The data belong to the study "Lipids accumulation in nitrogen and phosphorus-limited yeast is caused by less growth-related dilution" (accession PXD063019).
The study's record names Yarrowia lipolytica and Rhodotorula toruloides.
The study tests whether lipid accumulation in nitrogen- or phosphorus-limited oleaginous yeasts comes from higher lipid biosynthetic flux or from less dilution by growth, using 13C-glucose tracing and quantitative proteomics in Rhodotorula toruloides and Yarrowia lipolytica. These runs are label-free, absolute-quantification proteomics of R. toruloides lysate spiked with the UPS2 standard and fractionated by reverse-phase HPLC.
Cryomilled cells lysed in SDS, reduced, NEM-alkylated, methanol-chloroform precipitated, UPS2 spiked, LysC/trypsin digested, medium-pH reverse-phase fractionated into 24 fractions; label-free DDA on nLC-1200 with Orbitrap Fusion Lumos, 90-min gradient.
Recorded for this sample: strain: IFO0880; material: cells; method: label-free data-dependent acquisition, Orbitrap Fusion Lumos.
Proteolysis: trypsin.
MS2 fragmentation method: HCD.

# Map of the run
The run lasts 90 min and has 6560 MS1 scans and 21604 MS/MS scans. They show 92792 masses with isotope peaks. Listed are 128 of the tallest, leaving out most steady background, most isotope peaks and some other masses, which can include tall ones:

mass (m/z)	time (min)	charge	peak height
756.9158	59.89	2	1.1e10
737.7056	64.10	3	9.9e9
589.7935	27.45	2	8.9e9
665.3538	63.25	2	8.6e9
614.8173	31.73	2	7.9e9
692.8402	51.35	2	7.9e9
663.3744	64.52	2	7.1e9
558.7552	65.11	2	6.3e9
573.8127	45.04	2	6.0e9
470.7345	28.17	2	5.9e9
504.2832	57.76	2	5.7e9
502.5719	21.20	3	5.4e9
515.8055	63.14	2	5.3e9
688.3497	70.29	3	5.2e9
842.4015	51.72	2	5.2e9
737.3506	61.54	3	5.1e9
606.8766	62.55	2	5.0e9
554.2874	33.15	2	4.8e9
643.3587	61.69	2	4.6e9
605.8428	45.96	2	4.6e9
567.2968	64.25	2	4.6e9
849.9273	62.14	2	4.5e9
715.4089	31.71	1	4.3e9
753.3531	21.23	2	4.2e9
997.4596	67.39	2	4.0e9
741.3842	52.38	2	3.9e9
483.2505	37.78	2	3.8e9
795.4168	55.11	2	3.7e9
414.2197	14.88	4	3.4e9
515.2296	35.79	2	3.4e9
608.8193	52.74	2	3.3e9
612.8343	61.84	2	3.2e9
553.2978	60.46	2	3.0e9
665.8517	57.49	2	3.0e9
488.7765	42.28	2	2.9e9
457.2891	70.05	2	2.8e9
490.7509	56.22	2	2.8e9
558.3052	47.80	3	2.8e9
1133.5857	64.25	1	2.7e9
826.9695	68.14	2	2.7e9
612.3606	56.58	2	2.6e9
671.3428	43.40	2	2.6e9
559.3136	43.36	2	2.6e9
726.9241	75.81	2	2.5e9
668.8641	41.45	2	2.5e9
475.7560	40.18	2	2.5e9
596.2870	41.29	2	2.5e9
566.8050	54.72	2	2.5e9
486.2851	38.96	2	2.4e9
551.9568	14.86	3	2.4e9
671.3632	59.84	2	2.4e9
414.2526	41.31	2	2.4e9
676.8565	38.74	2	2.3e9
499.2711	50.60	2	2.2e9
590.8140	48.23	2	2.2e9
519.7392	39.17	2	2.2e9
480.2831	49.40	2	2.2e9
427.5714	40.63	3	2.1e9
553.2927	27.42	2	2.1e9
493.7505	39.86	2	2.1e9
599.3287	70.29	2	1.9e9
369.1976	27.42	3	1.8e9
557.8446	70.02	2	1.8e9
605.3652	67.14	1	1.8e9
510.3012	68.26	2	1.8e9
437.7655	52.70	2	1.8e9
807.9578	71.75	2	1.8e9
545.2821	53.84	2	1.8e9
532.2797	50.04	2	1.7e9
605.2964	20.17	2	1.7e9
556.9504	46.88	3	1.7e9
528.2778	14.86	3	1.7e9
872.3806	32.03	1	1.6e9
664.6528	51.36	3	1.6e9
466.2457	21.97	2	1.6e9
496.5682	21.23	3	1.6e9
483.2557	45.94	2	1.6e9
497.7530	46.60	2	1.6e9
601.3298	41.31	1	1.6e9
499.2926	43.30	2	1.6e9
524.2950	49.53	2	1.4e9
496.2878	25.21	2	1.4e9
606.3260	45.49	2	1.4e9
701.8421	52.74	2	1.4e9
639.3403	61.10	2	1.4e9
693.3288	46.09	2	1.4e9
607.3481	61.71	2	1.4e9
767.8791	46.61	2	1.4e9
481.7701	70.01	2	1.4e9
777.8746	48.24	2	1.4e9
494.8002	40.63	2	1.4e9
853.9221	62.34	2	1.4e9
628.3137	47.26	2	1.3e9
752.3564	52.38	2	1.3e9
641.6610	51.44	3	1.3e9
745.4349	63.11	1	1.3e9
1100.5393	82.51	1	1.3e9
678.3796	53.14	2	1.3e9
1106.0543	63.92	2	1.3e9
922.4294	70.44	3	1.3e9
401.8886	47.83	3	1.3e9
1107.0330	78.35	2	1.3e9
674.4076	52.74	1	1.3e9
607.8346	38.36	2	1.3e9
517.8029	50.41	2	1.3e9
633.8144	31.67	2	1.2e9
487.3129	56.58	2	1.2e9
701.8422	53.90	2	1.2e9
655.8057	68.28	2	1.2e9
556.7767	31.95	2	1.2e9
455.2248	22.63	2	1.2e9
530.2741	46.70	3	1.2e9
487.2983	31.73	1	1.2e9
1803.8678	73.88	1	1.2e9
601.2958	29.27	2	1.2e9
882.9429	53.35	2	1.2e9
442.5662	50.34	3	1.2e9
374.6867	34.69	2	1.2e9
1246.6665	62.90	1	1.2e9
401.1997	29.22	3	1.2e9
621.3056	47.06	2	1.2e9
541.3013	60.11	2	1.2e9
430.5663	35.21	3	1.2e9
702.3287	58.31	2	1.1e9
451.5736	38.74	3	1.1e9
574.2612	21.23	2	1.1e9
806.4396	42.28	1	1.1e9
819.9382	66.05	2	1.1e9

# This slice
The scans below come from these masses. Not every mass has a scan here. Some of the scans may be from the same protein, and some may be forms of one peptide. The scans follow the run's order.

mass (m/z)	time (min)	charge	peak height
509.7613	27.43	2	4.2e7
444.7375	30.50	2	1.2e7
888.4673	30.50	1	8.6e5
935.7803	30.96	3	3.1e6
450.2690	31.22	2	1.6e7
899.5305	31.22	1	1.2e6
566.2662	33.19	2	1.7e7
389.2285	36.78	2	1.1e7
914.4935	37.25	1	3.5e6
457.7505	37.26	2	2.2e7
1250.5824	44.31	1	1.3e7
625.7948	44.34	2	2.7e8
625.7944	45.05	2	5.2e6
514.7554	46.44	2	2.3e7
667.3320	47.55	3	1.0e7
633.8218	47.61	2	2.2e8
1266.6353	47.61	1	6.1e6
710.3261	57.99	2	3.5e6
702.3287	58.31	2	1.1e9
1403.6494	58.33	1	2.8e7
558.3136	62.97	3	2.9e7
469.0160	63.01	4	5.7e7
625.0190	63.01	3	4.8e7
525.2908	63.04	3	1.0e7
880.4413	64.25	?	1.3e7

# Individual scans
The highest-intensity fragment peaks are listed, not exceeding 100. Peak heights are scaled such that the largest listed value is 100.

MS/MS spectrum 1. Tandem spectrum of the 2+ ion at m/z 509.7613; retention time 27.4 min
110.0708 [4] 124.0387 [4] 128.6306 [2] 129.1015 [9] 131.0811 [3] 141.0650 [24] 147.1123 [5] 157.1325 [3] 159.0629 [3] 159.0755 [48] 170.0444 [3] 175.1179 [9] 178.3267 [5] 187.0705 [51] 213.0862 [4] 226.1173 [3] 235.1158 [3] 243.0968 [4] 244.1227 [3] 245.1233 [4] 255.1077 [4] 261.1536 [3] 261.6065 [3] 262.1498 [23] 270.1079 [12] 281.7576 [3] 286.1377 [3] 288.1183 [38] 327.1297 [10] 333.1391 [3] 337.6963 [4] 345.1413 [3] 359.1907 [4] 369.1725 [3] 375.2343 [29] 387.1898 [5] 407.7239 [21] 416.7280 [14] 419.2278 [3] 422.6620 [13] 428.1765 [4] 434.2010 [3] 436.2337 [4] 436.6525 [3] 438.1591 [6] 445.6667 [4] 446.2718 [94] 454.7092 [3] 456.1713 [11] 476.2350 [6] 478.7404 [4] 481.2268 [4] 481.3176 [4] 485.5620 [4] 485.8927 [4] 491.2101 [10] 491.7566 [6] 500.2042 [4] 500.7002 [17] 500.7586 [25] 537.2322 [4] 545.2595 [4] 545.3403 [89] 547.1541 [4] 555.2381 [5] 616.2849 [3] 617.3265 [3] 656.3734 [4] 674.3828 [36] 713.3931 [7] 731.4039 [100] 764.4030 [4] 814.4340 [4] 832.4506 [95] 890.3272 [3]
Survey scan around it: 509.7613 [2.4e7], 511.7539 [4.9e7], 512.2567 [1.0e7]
Fragment matches: 175.12 = y1, 262.15 = y2, 375.23 = y3, 446.27 = y4, 545.34 = y5, 674.38 = y6, 337.70 = y6(2+), 731.40 = y7, 832.45 = y8, 416.73 = y8(2+), 187.07 = b2, 288.12 = b3, 345.14 = b4, 245.12 = y2-NH3, 656.37 = y6-H2O, 713.39 = y7-H2O, 814.43 = y8-H2O, 407.72 = y8-H2O(2+), 270.11 = b3-H2O, 327.13 = b4-H2O, 456.17 = b5-H2O, 555.24 = b6-H2O, 159.08 = a2, 500.76 = prec-H2O(2+), 286.14 = int. GEV, 387.19 = int. TGEV
Candidate sequences:
  GETGEVALSR - high

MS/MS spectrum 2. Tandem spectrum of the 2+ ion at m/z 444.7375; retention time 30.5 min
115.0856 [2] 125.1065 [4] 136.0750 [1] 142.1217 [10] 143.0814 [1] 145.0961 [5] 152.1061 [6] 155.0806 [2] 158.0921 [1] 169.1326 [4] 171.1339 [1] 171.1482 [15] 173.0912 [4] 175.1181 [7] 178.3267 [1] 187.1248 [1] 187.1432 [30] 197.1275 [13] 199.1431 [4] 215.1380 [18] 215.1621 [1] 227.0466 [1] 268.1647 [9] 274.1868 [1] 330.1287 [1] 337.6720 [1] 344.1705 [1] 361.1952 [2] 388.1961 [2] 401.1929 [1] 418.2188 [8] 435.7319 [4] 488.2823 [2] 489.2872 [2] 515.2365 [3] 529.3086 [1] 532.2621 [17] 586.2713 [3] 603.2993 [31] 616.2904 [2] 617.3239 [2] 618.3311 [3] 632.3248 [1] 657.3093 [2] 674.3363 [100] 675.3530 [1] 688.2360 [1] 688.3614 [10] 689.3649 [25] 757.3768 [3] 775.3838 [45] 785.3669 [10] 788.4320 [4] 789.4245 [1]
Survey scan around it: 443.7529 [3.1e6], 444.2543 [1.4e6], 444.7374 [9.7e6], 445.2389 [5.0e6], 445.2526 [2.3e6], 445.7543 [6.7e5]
Fragment matches: 175.12 = y1, 361.20 = y2, 418.22 = y3, 532.26 = y4, 603.30 = y5, 674.34 = y6, 337.67 = y6(2+), 775.38 = y7, 388.20 = y7(2+), 215.14 = b2, 158.09 = y1-NH3, 344.17 = y2-NH3, 401.19 = y3-NH3, 515.24 = y4-NH3, 586.27 = y5-NH3, 657.31 = y6-NH3, 757.38 = y7-H2O, 197.13 = b2-H2O, 268.16 = b3-H2O, 187.14 = a2, 435.73 = prec-H2O(2+), 115.09 = int. AA-CO, 143.08 = int. AA, 145.10 = int. TA-CO, 155.08 = int. TA-H2O, 173.09 = int. TA
Candidate sequences:
  LTAANGWR - high

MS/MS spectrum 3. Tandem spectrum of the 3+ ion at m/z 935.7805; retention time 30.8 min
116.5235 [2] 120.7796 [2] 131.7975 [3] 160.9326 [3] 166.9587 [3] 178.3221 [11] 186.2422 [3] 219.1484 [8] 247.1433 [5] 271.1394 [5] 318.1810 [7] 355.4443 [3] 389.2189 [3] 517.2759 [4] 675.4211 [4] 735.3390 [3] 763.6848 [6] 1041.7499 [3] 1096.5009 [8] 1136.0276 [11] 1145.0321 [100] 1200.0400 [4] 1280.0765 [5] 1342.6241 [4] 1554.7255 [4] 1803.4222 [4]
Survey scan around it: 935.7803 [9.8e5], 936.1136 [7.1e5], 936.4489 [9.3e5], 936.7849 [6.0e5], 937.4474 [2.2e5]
Fragment matches: 1554.73 = y17, 1096.50 = y24(2+), 1145.03 = y25(2+), 247.14 = b2, 318.18 = b3, 389.22 = b4, 517.28 = b5, 1136.03 = y25-H2O(2+), 1200.04 = y26-H2O(2+), 219.15 = a2, 271.14 = int. AAQ
Candidate sequences:
  FVAAQPPASASHSPAQSASSSSSATASSTK - low

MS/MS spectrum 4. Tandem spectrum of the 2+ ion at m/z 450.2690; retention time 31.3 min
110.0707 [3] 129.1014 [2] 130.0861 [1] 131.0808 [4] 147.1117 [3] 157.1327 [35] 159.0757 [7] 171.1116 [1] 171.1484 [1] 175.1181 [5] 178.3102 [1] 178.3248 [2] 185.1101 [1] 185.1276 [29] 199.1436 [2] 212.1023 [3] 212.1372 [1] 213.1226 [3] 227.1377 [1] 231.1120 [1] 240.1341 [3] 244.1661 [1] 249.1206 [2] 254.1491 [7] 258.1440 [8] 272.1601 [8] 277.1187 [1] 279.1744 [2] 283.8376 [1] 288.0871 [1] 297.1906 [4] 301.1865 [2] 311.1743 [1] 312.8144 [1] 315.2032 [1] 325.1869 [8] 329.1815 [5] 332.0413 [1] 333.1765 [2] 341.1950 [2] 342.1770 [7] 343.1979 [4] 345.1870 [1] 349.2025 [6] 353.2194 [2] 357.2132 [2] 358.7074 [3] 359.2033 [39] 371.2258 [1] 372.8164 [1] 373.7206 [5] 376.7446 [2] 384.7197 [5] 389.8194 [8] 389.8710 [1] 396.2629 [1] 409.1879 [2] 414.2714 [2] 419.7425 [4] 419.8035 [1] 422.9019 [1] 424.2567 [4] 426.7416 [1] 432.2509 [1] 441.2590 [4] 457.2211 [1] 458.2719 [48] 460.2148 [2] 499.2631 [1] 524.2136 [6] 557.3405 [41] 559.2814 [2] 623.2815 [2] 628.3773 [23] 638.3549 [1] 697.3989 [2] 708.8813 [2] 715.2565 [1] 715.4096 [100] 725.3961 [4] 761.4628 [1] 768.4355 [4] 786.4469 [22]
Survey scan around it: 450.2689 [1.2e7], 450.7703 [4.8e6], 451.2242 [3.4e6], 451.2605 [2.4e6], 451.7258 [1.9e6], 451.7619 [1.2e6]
Fragment matches: 175.12 = y1, 359.20 = y3, 458.27 = y4, 557.34 = y5, 279.17 = y5(2+), 628.38 = y6, 715.41 = y7, 786.45 = y8, 185.13 = b2, 272.16 = b3, 343.20 = b4, 341.20 = y3-H2O, 342.18 = y3-NH3, 697.40 = y7-H2O, 349.20 = y7-H2O(2+), 768.44 = y8-H2O, 384.72 = y8-H2O(2+), 254.15 = b3-H2O, 325.19 = b4-H2O, 424.26 = b5-H2O, 157.13 = a2, 244.17 = a3, 315.20 = a4, 441.26 = prec-H2O(2+), 131.08 = int. AS-CO, 159.08 = int. AS, 171.11 = int. AV, 171.15 = int. VV-CO, 199.14 = int. VV, 240.13 = int. SAV-H2O, 258.14 = int. SAV, 329.18 = int. ASAV, 357.21 = int. SAVV
Candidate sequences:
  LASAVVPSR - high

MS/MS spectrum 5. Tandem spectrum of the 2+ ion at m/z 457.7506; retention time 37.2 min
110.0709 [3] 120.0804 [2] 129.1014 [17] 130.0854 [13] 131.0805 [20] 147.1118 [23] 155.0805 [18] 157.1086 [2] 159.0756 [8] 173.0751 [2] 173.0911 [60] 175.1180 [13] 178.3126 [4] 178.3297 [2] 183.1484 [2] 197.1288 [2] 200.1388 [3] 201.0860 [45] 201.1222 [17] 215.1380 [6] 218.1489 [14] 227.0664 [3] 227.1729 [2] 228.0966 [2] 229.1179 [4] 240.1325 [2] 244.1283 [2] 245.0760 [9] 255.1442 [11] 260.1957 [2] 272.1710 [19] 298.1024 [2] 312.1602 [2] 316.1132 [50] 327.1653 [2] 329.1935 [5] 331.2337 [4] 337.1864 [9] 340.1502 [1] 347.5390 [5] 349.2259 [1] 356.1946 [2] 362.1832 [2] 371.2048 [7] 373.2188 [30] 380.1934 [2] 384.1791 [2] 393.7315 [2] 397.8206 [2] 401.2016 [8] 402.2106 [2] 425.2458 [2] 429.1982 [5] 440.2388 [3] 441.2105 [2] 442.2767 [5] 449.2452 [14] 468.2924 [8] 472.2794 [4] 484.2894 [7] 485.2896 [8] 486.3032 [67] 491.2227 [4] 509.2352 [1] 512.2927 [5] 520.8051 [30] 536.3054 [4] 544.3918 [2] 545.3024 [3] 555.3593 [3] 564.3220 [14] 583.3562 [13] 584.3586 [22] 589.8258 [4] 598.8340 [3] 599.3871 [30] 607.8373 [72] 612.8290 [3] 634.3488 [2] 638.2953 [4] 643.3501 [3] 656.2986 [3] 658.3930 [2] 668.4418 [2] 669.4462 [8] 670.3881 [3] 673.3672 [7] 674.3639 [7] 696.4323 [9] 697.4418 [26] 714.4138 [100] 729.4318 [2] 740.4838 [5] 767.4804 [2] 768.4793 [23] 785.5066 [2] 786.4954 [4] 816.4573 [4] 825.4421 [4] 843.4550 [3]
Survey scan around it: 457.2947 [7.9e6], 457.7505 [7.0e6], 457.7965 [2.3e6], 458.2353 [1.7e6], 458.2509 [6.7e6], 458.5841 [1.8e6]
Fragment matches: 175.12 = y1, 272.17 = y2, 373.22 = y3, 486.30 = y4, 599.39 = y5, 714.41 = y6, 843.46 = y7, 201.09 = b2, 316.11 = b3, 429.20 = b4, 157.11 = y1-H2O, 255.14 = y2-NH3, 356.19 = y3-NH3, 468.29 = y4-H2O, 825.44 = y7-H2O, 298.10 = b3-H2O, 173.09 = a2, 401.20 = a4, 197.13 = int. LT-H2O, 201.12 = int. DI-CO, 215.14 = int. LT, 227.07 = int. ED-H2O, 227.17 = int. IL, 229.12 = int. DI, 245.08 = int. ED
Candidate sequences:
  AEDILTPR - high
Another precursor seems to contribute: RVDIVLAK (2+), giving 147.11 = y1, 218.15 = y2, 331.23 = y3, 371.20 = b3, 484.29 = b4, 583.36 = b5, 767.48 = b7

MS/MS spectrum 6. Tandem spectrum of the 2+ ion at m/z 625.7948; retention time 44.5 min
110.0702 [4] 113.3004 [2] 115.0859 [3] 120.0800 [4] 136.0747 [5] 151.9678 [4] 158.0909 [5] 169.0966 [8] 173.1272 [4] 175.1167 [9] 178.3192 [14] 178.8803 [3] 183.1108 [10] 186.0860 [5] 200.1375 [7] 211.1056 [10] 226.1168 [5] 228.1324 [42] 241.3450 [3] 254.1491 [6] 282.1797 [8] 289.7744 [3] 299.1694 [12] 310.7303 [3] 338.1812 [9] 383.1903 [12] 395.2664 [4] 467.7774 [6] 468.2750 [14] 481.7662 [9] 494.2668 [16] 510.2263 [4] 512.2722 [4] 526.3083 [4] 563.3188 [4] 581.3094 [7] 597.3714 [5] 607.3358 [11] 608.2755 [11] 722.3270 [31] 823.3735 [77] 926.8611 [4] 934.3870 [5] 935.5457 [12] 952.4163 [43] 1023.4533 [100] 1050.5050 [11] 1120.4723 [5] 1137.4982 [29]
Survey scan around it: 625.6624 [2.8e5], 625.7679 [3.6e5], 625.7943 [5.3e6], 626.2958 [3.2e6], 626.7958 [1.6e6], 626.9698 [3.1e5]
Fragment matches: 175.12 = y1, 338.18 = y2, 494.27 = y4, 722.33 = y5, 823.37 = y6, 952.42 = y7, 1023.45 = y8, 1137.50 = y9, 228.13 = b2, 299.17 = b3, 158.09 = y1-NH3, 1120.47 = y9-NH3, 211.11 = b2-NH3, 200.14 = a2, 186.09 = int. NA, 136.07 = imm Y
Candidate sequences:
  LNAETC(nem)GVYR - high

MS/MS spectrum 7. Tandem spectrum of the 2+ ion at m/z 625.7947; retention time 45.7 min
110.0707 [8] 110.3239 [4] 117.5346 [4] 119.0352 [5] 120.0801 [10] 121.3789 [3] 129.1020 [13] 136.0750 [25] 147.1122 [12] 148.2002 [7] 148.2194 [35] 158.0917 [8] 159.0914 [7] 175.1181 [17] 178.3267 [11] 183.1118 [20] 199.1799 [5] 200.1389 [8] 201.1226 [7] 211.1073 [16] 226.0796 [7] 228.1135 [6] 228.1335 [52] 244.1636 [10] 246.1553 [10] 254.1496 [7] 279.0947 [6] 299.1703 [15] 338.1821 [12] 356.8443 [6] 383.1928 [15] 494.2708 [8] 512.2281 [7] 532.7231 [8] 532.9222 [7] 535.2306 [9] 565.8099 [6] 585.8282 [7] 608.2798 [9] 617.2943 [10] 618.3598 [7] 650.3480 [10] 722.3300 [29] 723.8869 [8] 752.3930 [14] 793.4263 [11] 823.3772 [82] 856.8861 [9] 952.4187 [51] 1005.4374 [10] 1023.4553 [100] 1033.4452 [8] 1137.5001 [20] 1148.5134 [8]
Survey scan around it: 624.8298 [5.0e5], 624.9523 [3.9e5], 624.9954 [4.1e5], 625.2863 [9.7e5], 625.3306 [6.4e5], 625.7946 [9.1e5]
Same precursor as scan 6. Recurring here: scan 6's y1, y2, y4, y5, y6, y7, y8 and y9.
Fragment matches: 175.12 = y1, 338.18 = y2, 494.27 = y4, 722.33 = y5, 823.38 = y6, 952.42 = y7, 1023.46 = y8, 512.23 = y8(2+), 1137.50 = y9, 228.13 = b2, 299.17 = b3, 158.09 = y1-NH3, 1005.44 = y8-H2O, 211.11 = b2-NH3, 200.14 = a2, 136.08 = imm Y
Candidate sequences:
  LNAETC(nem)GVYR - high

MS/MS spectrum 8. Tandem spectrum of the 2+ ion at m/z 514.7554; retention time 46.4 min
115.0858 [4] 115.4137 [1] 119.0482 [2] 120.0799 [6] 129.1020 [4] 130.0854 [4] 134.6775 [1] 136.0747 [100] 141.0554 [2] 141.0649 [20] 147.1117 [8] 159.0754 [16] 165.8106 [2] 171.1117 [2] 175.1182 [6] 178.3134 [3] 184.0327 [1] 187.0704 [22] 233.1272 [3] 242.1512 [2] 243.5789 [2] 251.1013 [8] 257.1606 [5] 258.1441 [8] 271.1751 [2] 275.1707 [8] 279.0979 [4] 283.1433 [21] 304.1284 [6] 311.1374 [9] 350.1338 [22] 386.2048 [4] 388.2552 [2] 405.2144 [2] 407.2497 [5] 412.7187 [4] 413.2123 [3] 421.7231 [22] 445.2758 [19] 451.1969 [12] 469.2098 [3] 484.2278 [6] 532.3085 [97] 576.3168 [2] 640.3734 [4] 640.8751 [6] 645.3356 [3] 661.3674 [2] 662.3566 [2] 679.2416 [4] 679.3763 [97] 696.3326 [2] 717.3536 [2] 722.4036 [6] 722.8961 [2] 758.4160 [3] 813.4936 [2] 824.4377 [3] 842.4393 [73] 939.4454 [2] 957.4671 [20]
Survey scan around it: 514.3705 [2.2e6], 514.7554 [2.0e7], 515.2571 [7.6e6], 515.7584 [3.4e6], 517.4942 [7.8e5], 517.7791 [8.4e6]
Fragment matches: 147.11 = y1, 275.17 = y2, 388.26 = y3, 445.28 = y4, 532.31 = y5, 679.38 = y6, 842.44 = y7, 421.72 = y7(2+), 957.47 = y8, 187.07 = b2, 350.13 = b3, 129.10 = y1-H2O, 130.09 = y1-NH3, 257.16 = y2-H2O, 258.14 = y2-NH3, 661.37 = y6-H2O, 412.72 = y7-H2O(2+), 413.21 = y7-NH3(2+), 159.08 = a2, 171.11 = int. GL, 242.15 = int. LQ, 251.10 = int. DY-CO, 279.10 = int. DY, 283.14 = int. YF-CO, 311.14 = int. YF, 386.20 = int. SGLQ, 405.21 = int. FSGL, 120.08 = imm F, 136.07 = imm Y
Candidate sequences:
  ADYFSGLQK - high

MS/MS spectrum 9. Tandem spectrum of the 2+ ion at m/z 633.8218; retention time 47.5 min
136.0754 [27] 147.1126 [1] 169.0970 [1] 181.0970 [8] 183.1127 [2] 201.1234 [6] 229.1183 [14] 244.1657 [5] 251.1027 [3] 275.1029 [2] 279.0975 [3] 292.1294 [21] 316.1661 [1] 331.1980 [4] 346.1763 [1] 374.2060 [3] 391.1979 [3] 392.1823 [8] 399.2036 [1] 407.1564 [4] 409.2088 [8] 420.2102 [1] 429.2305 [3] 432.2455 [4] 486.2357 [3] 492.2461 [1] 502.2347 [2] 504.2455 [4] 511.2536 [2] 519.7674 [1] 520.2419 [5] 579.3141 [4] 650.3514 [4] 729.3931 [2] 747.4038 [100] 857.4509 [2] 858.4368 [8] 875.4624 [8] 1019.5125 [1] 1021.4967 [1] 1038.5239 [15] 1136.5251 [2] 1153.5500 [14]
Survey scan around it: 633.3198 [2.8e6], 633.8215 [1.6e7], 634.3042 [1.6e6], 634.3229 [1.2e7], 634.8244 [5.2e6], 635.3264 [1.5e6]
Fragment matches: 147.11 = y1, 244.17 = y2, 331.20 = y3, 432.25 = y4, 579.31 = y5, 650.35 = y6, 747.40 = y7, 374.21 = y7(2+), 875.46 = y8, 1038.52 = y9, 519.77 = y9(2+), 1153.55 = y10, 229.12 = b2, 392.18 = b3, 520.24 = b4, 729.39 = y7-H2O, 857.45 = y8-H2O, 858.44 = y8-NH3, 429.23 = y8-H2O(2+), 1021.50 = y9-NH3, 511.25 = y9-NH3(2+), 1136.53 = y10-NH3, 502.23 = b4-H2O, 201.12 = a2, 492.25 = a4, 169.10 = int. PA, 251.10 = int. DY-CO, 279.10 = int. DY, 292.13 = int. YQ, 316.17 = int. PAF, 407.16 = int. DYQ, 504.25 = int. PAFTS, 136.08 = imm Y
Candidate sequences:
  IDYQPAFTSPK - high

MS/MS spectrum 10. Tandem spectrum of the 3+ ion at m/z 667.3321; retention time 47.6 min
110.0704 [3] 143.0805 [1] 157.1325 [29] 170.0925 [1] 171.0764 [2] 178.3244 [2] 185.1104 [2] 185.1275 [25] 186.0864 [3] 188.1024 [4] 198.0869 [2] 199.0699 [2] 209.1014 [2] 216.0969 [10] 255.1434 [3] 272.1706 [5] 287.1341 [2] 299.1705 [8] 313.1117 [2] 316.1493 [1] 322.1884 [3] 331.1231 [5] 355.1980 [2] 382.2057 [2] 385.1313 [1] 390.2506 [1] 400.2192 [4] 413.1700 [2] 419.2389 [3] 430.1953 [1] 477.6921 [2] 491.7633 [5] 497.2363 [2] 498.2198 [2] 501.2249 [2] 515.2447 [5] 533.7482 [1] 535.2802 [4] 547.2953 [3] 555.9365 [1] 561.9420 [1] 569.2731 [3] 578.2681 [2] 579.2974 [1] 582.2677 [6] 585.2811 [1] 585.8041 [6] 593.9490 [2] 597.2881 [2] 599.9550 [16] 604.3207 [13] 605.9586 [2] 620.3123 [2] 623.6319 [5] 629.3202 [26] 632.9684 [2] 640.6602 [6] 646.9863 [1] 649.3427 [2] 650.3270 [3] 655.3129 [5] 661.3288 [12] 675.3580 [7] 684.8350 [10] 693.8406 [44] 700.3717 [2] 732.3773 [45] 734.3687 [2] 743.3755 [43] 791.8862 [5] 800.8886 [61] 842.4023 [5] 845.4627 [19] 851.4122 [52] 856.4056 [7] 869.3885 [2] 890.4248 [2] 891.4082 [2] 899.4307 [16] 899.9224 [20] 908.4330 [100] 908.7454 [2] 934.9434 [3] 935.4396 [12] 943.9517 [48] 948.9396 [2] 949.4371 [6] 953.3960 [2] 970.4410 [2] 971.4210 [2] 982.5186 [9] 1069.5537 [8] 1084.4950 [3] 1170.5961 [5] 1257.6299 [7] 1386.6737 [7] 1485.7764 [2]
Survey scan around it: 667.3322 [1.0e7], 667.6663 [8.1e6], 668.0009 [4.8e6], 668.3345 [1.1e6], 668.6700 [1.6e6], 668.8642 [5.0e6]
Fragment matches: 272.17 = y2, 419.24 = y3, 547.30 = y5, 604.32 = y6, 675.36 = y7, 732.38 = y8, 845.46 = y9, 982.52 = y10, 491.76 = y10(2+), 1069.55 = y11, 535.28 = y11(2+), 1170.60 = y12, 585.80 = y12(2+), 1257.63 = y13, 629.32 = y13(2+), 1386.67 = y14, 693.84 = y14(2+), 743.38 = y15(2+), 800.89 = y16(2+), 851.41 = y17(2+), 908.43 = y18(2+), 605.96 = y18(3+), 943.95 = y19(2+), 185.13 = b2, 299.17 = b3, 400.22 = b4, 515.24 = b5, 578.27 = b11(2+), 255.14 = y2-NH3, 620.31 = y13-H2O(2+), 684.84 = y14-H2O(2+), 734.37 = y15-H2O(2+), 791.89 = y16-H2O(2+), 842.40 = y17-H2O(2+), 899.43 = y18-H2O(2+), 899.92 = y18-NH3(2+), 934.94 = y19-H2O(2+), 935.44 = y19-NH3(2+), 382.21 = b4-H2O, 497.24 = b5-H2O, 498.22 = b5-NH3, 597.29 = b6-NH3, 856.41 = b18-NH3(2+), 157.13 = a2, 661.33 = prec-H2O(3+), 186.09 = int. AN, 188.10 = int. NT-CO, 198.09 = int. NT-H2O, 216.10 = int. NT, 287.13 = int. ANT, 313.11 = int. NTD-H2O, 316.15 = int. TDV, 331.12 = int. NTD, 430.20 = int. NTDV, 110.07 = imm H
Candidate sequences:
  LANTDVESTSHLGAGGAFPR - high

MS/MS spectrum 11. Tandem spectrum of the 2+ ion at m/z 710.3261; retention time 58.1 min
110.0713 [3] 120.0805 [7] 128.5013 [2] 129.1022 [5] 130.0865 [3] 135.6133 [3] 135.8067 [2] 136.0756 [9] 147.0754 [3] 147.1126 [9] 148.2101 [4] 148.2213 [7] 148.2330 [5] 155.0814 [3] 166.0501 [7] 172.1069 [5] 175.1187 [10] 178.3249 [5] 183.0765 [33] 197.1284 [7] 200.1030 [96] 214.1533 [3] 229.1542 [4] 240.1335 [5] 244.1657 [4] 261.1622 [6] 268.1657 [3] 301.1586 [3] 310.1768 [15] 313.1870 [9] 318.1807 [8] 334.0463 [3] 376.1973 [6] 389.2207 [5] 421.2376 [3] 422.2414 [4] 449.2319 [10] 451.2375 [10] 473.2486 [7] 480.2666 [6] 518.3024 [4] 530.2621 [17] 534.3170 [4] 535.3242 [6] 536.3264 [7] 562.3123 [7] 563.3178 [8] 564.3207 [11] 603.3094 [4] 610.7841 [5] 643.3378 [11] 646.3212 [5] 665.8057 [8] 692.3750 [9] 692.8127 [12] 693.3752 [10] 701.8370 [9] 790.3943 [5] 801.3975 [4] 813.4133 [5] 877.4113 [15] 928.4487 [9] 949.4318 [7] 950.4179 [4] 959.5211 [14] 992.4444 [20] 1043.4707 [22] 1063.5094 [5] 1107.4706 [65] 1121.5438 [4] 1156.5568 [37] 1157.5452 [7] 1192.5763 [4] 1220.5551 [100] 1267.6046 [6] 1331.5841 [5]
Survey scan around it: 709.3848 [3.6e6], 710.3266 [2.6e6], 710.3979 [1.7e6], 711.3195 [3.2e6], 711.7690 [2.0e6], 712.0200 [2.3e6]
Fragment matches: 147.11 = y1, 310.18 = y2, 473.25 = y3, 530.26 = y4, 643.34 = y5, 790.39 = y6, 877.41 = y7, 992.44 = y8, 1107.47 = y9, 1220.56 = y10, 610.78 = y10(2+), 200.10 = b2, 313.19 = b3, 129.10 = y1-H2O, 130.09 = y1-NH3, 813.41 = y7-CH4SO, 928.45 = y8-CH4SO, 1043.47 = y9-CH4SO, 1156.56 = y10-CH4SO, 1331.58 = y11-NH3, 665.81 = y11-H2O(2+), 183.08 = b2-NH3, 172.11 = a2, 136.08 = imm Y
Candidate sequences:
  AQLDDSM(ox)LGYYK - high

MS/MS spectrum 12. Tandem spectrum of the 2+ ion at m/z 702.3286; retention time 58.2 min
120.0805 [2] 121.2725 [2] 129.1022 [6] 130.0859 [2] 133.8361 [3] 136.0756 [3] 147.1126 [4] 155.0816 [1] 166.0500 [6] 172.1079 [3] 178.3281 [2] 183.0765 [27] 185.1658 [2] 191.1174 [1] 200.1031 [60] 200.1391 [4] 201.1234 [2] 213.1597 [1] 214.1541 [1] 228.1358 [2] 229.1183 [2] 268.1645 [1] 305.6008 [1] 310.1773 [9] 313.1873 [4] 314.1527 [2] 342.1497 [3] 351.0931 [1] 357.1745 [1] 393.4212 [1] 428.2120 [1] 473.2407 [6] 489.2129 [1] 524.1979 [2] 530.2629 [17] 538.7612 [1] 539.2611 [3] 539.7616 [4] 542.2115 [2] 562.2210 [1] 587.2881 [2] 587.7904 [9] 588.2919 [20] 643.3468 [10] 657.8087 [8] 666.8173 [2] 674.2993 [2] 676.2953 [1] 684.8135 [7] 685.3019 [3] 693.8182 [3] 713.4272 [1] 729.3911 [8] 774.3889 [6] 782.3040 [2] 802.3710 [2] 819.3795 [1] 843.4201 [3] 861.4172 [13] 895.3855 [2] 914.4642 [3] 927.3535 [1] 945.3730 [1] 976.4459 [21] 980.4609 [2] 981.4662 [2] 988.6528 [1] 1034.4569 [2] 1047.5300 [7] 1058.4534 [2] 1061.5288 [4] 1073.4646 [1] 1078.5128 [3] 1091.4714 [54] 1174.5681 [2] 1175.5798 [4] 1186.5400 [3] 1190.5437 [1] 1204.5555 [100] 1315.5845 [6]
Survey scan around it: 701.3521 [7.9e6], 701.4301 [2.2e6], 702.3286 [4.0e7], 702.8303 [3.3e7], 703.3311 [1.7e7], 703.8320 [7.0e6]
Compared with scan 11, this peptide measures about 15.99 Da lighter. Recurring here: that scan's b2, b3, y1, y2, y3, y4 and y5. Shifted by that mass: scan 11's y6 to 774.39, y7 to 861.42, y8 to 976.45, y9 to 1091.47, y10 to 1204.56.
Fragment matches: 147.11 = y1, 310.18 = y2, 473.24 = y3, 530.26 = y4, 643.35 = y5, 774.39 = y6, 861.42 = y7, 976.45 = y8, 1091.47 = y9, 1204.56 = y10, 666.82 = y11(2+), 200.10 = b2, 313.19 = b3, 428.21 = b4, 129.10 = y1-H2O, 130.09 = y1-NH3, 1073.46 = y9-H2O, 1186.54 = y10-H2O, 1315.58 = y11-NH3, 657.81 = y11-H2O(2+), 183.08 = b2-NH3, 172.11 = a2, 693.82 = prec-NH3(2+), 201.12 = int. LD-CO, 229.12 = int. LD, 357.17 = int. QLD, 136.08 = imm Y
Candidate sequences:
  AQLDDSMLGYYK - high

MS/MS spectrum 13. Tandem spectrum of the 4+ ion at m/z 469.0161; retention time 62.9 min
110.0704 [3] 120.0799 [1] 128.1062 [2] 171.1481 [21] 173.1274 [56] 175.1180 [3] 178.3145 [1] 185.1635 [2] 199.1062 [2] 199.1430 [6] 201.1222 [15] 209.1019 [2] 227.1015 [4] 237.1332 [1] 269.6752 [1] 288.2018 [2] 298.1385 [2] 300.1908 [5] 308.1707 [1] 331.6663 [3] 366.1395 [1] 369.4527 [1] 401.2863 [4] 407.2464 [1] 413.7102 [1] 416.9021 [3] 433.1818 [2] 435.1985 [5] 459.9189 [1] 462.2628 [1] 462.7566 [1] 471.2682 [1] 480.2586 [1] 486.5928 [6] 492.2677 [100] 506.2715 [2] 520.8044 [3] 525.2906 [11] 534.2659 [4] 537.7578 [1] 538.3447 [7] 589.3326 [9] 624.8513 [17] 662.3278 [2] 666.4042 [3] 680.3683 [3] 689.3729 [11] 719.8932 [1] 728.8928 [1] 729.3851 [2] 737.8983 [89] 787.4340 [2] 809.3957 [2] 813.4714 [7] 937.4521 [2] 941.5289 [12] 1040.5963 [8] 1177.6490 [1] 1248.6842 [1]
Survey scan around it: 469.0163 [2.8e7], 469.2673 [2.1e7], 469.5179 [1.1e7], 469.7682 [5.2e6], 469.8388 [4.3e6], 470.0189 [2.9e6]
Fragment matches: 175.12 = y1, 288.20 = y2, 401.29 = y3, 538.34 = y4, 269.68 = y4(2+), 666.40 = y5, 813.47 = y6, 941.53 = y7, 471.27 = y7(2+), 1040.60 = y8, 520.80 = y8(2+), 1177.65 = y9, 589.33 = y9(2+), 1248.68 = y10, 624.85 = y10(2+), 416.90 = y10(3+), 689.37 = y11(2+), 459.92 = y11(3+), 737.90 = y12(2+), 492.27 = y12(3+), 787.43 = y13(2+), 525.29 = y13(3+), 201.12 = b2, 300.19 = b3, 462.76 = y7-NH3(2+), 680.37 = y11-H2O(2+), 728.89 = y12-H2O(2+), 729.39 = y12-NH3(2+), 173.13 = a2, 171.15 = int. VV-CO, 199.11 = int. PE-CO, 199.14 = int. VV, 209.10 = int. AH, 227.10 = int. PE, 237.13 = int. HV, 298.14 = int. PEA, 308.17 = int. AHV, 435.20 = int. PEAH, 534.27 = int. PEAHV, 662.33 = int. PEAHVQ, 110.07 = imm H, 120.08 = imm F
Candidate sequences:
  SLVVPEAHVQFQHILR - high

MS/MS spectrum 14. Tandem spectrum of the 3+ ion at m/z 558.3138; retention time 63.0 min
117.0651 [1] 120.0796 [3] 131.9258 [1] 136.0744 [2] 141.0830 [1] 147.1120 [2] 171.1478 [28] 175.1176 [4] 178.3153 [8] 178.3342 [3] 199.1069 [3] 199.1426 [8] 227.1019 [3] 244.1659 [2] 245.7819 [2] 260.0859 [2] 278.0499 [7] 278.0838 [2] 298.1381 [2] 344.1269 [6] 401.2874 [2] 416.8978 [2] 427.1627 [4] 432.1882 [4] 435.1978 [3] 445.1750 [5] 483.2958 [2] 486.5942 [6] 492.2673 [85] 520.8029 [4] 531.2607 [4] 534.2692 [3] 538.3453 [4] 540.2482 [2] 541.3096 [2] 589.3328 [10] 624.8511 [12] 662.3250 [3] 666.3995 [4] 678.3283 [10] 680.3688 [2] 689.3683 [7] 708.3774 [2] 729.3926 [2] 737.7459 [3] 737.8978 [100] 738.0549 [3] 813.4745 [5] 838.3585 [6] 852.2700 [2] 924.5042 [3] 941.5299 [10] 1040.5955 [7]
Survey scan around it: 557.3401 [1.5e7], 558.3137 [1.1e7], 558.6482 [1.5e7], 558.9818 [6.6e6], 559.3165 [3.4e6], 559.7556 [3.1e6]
Compared with scan 13, this peptide measures about 200.12 Da lighter. The peaks in common include scan 13's y7, y8, y8(2+), y9(2+), y10(2+), y11(2+), y12(2+) and y12(3+).
Fragment matches: 175.12 = y1, 401.29 = y3, 538.35 = y4, 666.40 = y5, 813.47 = y6, 941.53 = y7, 1040.60 = y8, 520.80 = y8(2+), 589.33 = y9(2+), 624.85 = y10(2+), 689.37 = y11(2+), 737.90 = y12(2+), 492.27 = y12(3+), 199.14 = b2, 924.50 = y7-NH3, 680.37 = y11-H2O(2+), 729.39 = y12-NH3(2+), 171.15 = a2, 199.11 = int. PE-CO, 227.10 = int. PE, 298.14 = int. PEA, 435.20 = int. PEAH, 534.27 = int. PEAHV, 662.33 = int. PEAHVQ, 120.08 = imm F
Candidate sequences:
  VVPEAHVQFQHILR - high

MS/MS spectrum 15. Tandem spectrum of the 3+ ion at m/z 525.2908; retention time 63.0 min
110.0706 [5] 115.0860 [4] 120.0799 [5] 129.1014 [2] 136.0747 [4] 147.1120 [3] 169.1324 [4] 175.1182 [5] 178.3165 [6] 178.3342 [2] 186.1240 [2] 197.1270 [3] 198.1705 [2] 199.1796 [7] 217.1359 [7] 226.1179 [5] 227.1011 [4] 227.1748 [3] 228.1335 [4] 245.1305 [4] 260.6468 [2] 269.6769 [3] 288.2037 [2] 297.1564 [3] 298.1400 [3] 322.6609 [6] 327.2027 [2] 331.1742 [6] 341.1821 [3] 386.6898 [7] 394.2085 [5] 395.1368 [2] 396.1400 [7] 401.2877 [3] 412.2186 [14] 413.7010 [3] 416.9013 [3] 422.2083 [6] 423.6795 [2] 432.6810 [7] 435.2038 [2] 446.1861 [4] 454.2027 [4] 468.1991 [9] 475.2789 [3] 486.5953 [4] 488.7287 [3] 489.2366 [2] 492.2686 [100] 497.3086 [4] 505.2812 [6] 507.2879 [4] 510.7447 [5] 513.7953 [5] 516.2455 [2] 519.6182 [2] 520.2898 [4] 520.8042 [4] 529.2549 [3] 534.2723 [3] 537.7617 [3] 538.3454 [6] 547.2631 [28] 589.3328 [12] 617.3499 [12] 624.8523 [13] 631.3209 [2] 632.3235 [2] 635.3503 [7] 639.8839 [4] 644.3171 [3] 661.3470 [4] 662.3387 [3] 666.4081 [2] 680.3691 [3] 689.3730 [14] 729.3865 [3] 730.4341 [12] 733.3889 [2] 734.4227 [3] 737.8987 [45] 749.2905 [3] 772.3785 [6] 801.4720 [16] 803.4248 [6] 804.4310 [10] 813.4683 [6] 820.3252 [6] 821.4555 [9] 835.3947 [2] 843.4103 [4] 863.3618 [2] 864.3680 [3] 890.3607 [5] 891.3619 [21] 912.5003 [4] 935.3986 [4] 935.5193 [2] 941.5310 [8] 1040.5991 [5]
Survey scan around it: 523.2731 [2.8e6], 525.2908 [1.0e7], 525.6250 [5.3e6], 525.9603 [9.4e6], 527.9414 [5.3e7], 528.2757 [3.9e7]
Compared with scan 14, the neutral mass is about 99.07 Da lighter. Shared peaks include that scan's y7, y8, y8(2+), y9(2+), y10(2+), y11(2+), y12(2+) and y12(3+).
Fragment matches: 175.12 = y1, 288.20 = y2, 401.29 = y3, 538.35 = y4, 269.68 = y4(2+), 666.41 = y5, 813.47 = y6, 941.53 = y7, 1040.60 = y8, 520.80 = y8(2+), 589.33 = y9(2+), 624.85 = y10(2+), 416.90 = y10(3+), 689.37 = y11(2+), 737.90 = y12(2+), 492.27 = y12(3+), 197.13 = b2, 534.27 = b5, 680.37 = y11-H2O(2+), 729.39 = y12-NH3(2+), 169.13 = a2, 519.62 = prec-NH3(3+), 298.14 = int. PEA, 110.07 = imm H, 120.08 = imm F
Candidate sequences:
  VPEAHVQFQHILR - high

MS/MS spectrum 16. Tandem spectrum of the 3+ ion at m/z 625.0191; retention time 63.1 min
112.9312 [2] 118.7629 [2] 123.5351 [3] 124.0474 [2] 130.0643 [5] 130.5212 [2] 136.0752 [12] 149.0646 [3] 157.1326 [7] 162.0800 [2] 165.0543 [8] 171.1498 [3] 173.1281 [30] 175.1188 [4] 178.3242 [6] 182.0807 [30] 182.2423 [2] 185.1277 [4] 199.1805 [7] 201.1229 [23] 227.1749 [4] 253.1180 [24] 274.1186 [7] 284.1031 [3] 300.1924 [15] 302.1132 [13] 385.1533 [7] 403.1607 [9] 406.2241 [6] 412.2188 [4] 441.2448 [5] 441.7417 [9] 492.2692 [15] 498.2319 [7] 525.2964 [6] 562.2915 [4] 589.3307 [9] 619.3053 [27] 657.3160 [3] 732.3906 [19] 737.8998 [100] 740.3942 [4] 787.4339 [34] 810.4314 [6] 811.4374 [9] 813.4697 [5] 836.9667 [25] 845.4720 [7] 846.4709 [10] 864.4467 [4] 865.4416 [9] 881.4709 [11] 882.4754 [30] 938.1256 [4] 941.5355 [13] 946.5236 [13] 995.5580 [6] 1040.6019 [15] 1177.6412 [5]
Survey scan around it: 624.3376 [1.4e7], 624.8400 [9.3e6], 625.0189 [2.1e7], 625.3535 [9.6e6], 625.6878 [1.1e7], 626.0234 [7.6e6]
Same neutral mass as scan 13, in a different charge state and at about the same time. The peaks in common include that scan's y1, y6, y7, y8, y9, y9(2+), y12(2+) and y13(2+).
Fragment matches: 175.12 = y1, 813.47 = y6, 941.54 = y7, 1040.60 = y8, 1177.64 = y9, 589.33 = y9(2+), 737.90 = y12(2+), 787.43 = y13(2+), 836.97 = y14(2+), 201.12 = b2, 300.19 = b3, 173.13 = a2, 199.18 = int. IL-CO, 227.17 = int. IL
Candidate sequences:
  SLVVPEAHVQFQHILR - high
Another precursor seems to contribute: DWTLIGEAQSK (2+), giving 302.11 = b2, 403.16 = b3, 619.31 = y6, 732.39 = y7, 845.47 = y8, 946.52 = y9

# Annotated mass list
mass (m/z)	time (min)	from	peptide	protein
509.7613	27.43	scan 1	GETGEVALSR	BY PROTMAP: gi|472580415|gb|EMS18219.1| metal ion binding protein [Rhodosporidium toruloides NP11] gi|647403677|emb|CDR49761.1| RHTO0S32e00298g1_1 [Rhodosporidium toruloides] (A0A0K3CRK6)
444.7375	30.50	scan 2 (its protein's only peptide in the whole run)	LTAANGWR	GDSL/SGNH-like Acyl-Esterase family found in Pmr5 and Cas1p-domain containing protein (A0A2S9ZYL2) (rests on one peptide)
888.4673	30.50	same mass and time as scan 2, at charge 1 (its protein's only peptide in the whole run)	LTAANGWR	GDSL/SGNH-like Acyl-Esterase family found in Pmr5 and Cas1p-domain containing protein (A0A2S9ZYL2) (rests on one peptide)
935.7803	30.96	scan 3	FVAAQPPASASHSPAQSASSSSSATASSTK (uncertain)	BY PROTMAP: gi|472580415|gb|EMS18219.1| metal ion binding protein [Rhodosporidium toruloides NP11] gi|647403677|emb|CDR49761.1| RHTO0S32e00298g1_1 [Rhodosporidium toruloides] (A0A0K3CRK6), if the peptide is right
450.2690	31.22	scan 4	LASAVVPSR	BY PROTMAP: gi|472580415|gb|EMS18219.1| metal ion binding protein [Rhodosporidium toruloides NP11] gi|647403677|emb|CDR49761.1| RHTO0S32e00298g1_1 [Rhodosporidium toruloides] (A0A0K3CRK6)
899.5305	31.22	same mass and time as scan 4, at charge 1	LASAVVPSR	BY PROTMAP: gi|472580415|gb|EMS18219.1| metal ion binding protein [Rhodosporidium toruloides NP11] gi|647403677|emb|CDR49761.1| RHTO0S32e00298g1_1 [Rhodosporidium toruloides] (A0A0K3CRK6)
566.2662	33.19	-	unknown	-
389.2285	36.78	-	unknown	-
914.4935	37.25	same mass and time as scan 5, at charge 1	AEDILTPR	BY PROTMAP: gi|472580415|gb|EMS18219.1| metal ion binding protein [Rhodosporidium toruloides NP11] gi|647403677|emb|CDR49761.1| RHTO0S32e00298g1_1 [Rhodosporidium toruloides] (A0A0K3CRK6)
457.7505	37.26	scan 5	AEDILTPR	BY PROTMAP: gi|472580415|gb|EMS18219.1| metal ion binding protein [Rhodosporidium toruloides NP11] gi|647403677|emb|CDR49761.1| RHTO0S32e00298g1_1 [Rhodosporidium toruloides] (A0A0K3CRK6)
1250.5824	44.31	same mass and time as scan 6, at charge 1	LNAETC(nem)GVYR	Aminopeptidase (A0A0K3C7F8)
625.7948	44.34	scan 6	LNAETC(nem)GVYR	Aminopeptidase (A0A0K3C7F8)
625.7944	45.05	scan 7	LNAETC(nem)GVYR	Aminopeptidase (A0A0K3C7F8)
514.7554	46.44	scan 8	ADYFSGLQK	BY PROTMAP: gi|472580415|gb|EMS18219.1| metal ion binding protein [Rhodosporidium toruloides NP11] gi|647403677|emb|CDR49761.1| RHTO0S32e00298g1_1 [Rhodosporidium toruloides] (A0A0K3CRK6)
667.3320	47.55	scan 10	LANTDVESTSHLGAGGAFPR	Aminopeptidase (A0A0K3C7F8)
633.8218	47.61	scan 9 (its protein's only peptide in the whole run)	IDYQPAFTSPK	Uncharacterized protein (A0A0K3CI42) (rests on one peptide)
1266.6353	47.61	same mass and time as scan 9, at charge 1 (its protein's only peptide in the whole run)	IDYQPAFTSPK	Uncharacterized protein (A0A0K3CI42) (rests on one peptide)
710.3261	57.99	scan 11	AQLDDSM(ox)LGYYK	Aminopeptidase (A0A0K3C7F8)
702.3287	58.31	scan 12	AQLDDSMLGYYK	Aminopeptidase (A0A0K3C7F8)
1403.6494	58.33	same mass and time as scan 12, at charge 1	AQLDDSMLGYYK	Aminopeptidase (A0A0K3C7F8)
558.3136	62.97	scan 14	VVPEAHVQFQHILR	40S ribosomal protein s18 (A0A061AEQ7)
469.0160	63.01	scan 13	SLVVPEAHVQFQHILR	40S ribosomal protein s18 (A0A061AEQ7)
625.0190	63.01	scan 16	SLVVPEAHVQFQHILR	40S ribosomal protein s18 (A0A061AEQ7)
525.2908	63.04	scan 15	VPEAHVQFQHILR	40S ribosomal protein s18 (A0A061AEQ7)
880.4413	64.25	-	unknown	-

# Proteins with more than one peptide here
- Scans 1, 4, 5 and 8: 4 peptides of BY PROTMAP: gi|472580415|gb|EMS18219.1| metal ion binding protein [Rhodosporidium toruloides NP11] gi|647403677|emb|CDR49761.1| RHTO0S32e00298g1_1 [Rhodosporidium toruloides] (FGENESH: predicted gene_16.22, A0A0K3CRK6). These scans cover residues 100-108, 605-614, 1059-1067 and 1233-1240 of its 1474 residues. Scan 3 may belong here too.
- Scans 6, 7, 10, 11 and 12: 3 peptides of Aminopeptidase (FGENESH: predicted gene_1.624, A0A0K3C7F8). These scans cover residues 114-125, 178-197 and 597-606 of its 938 residues.
- Scans 13, 14, 15 and 16: 3 peptides of 40S ribosomal protein s18 (FGENESH: predicted gene_2.380, A0A061AEQ7). These scans cover residues 2-17 of its 155 residues.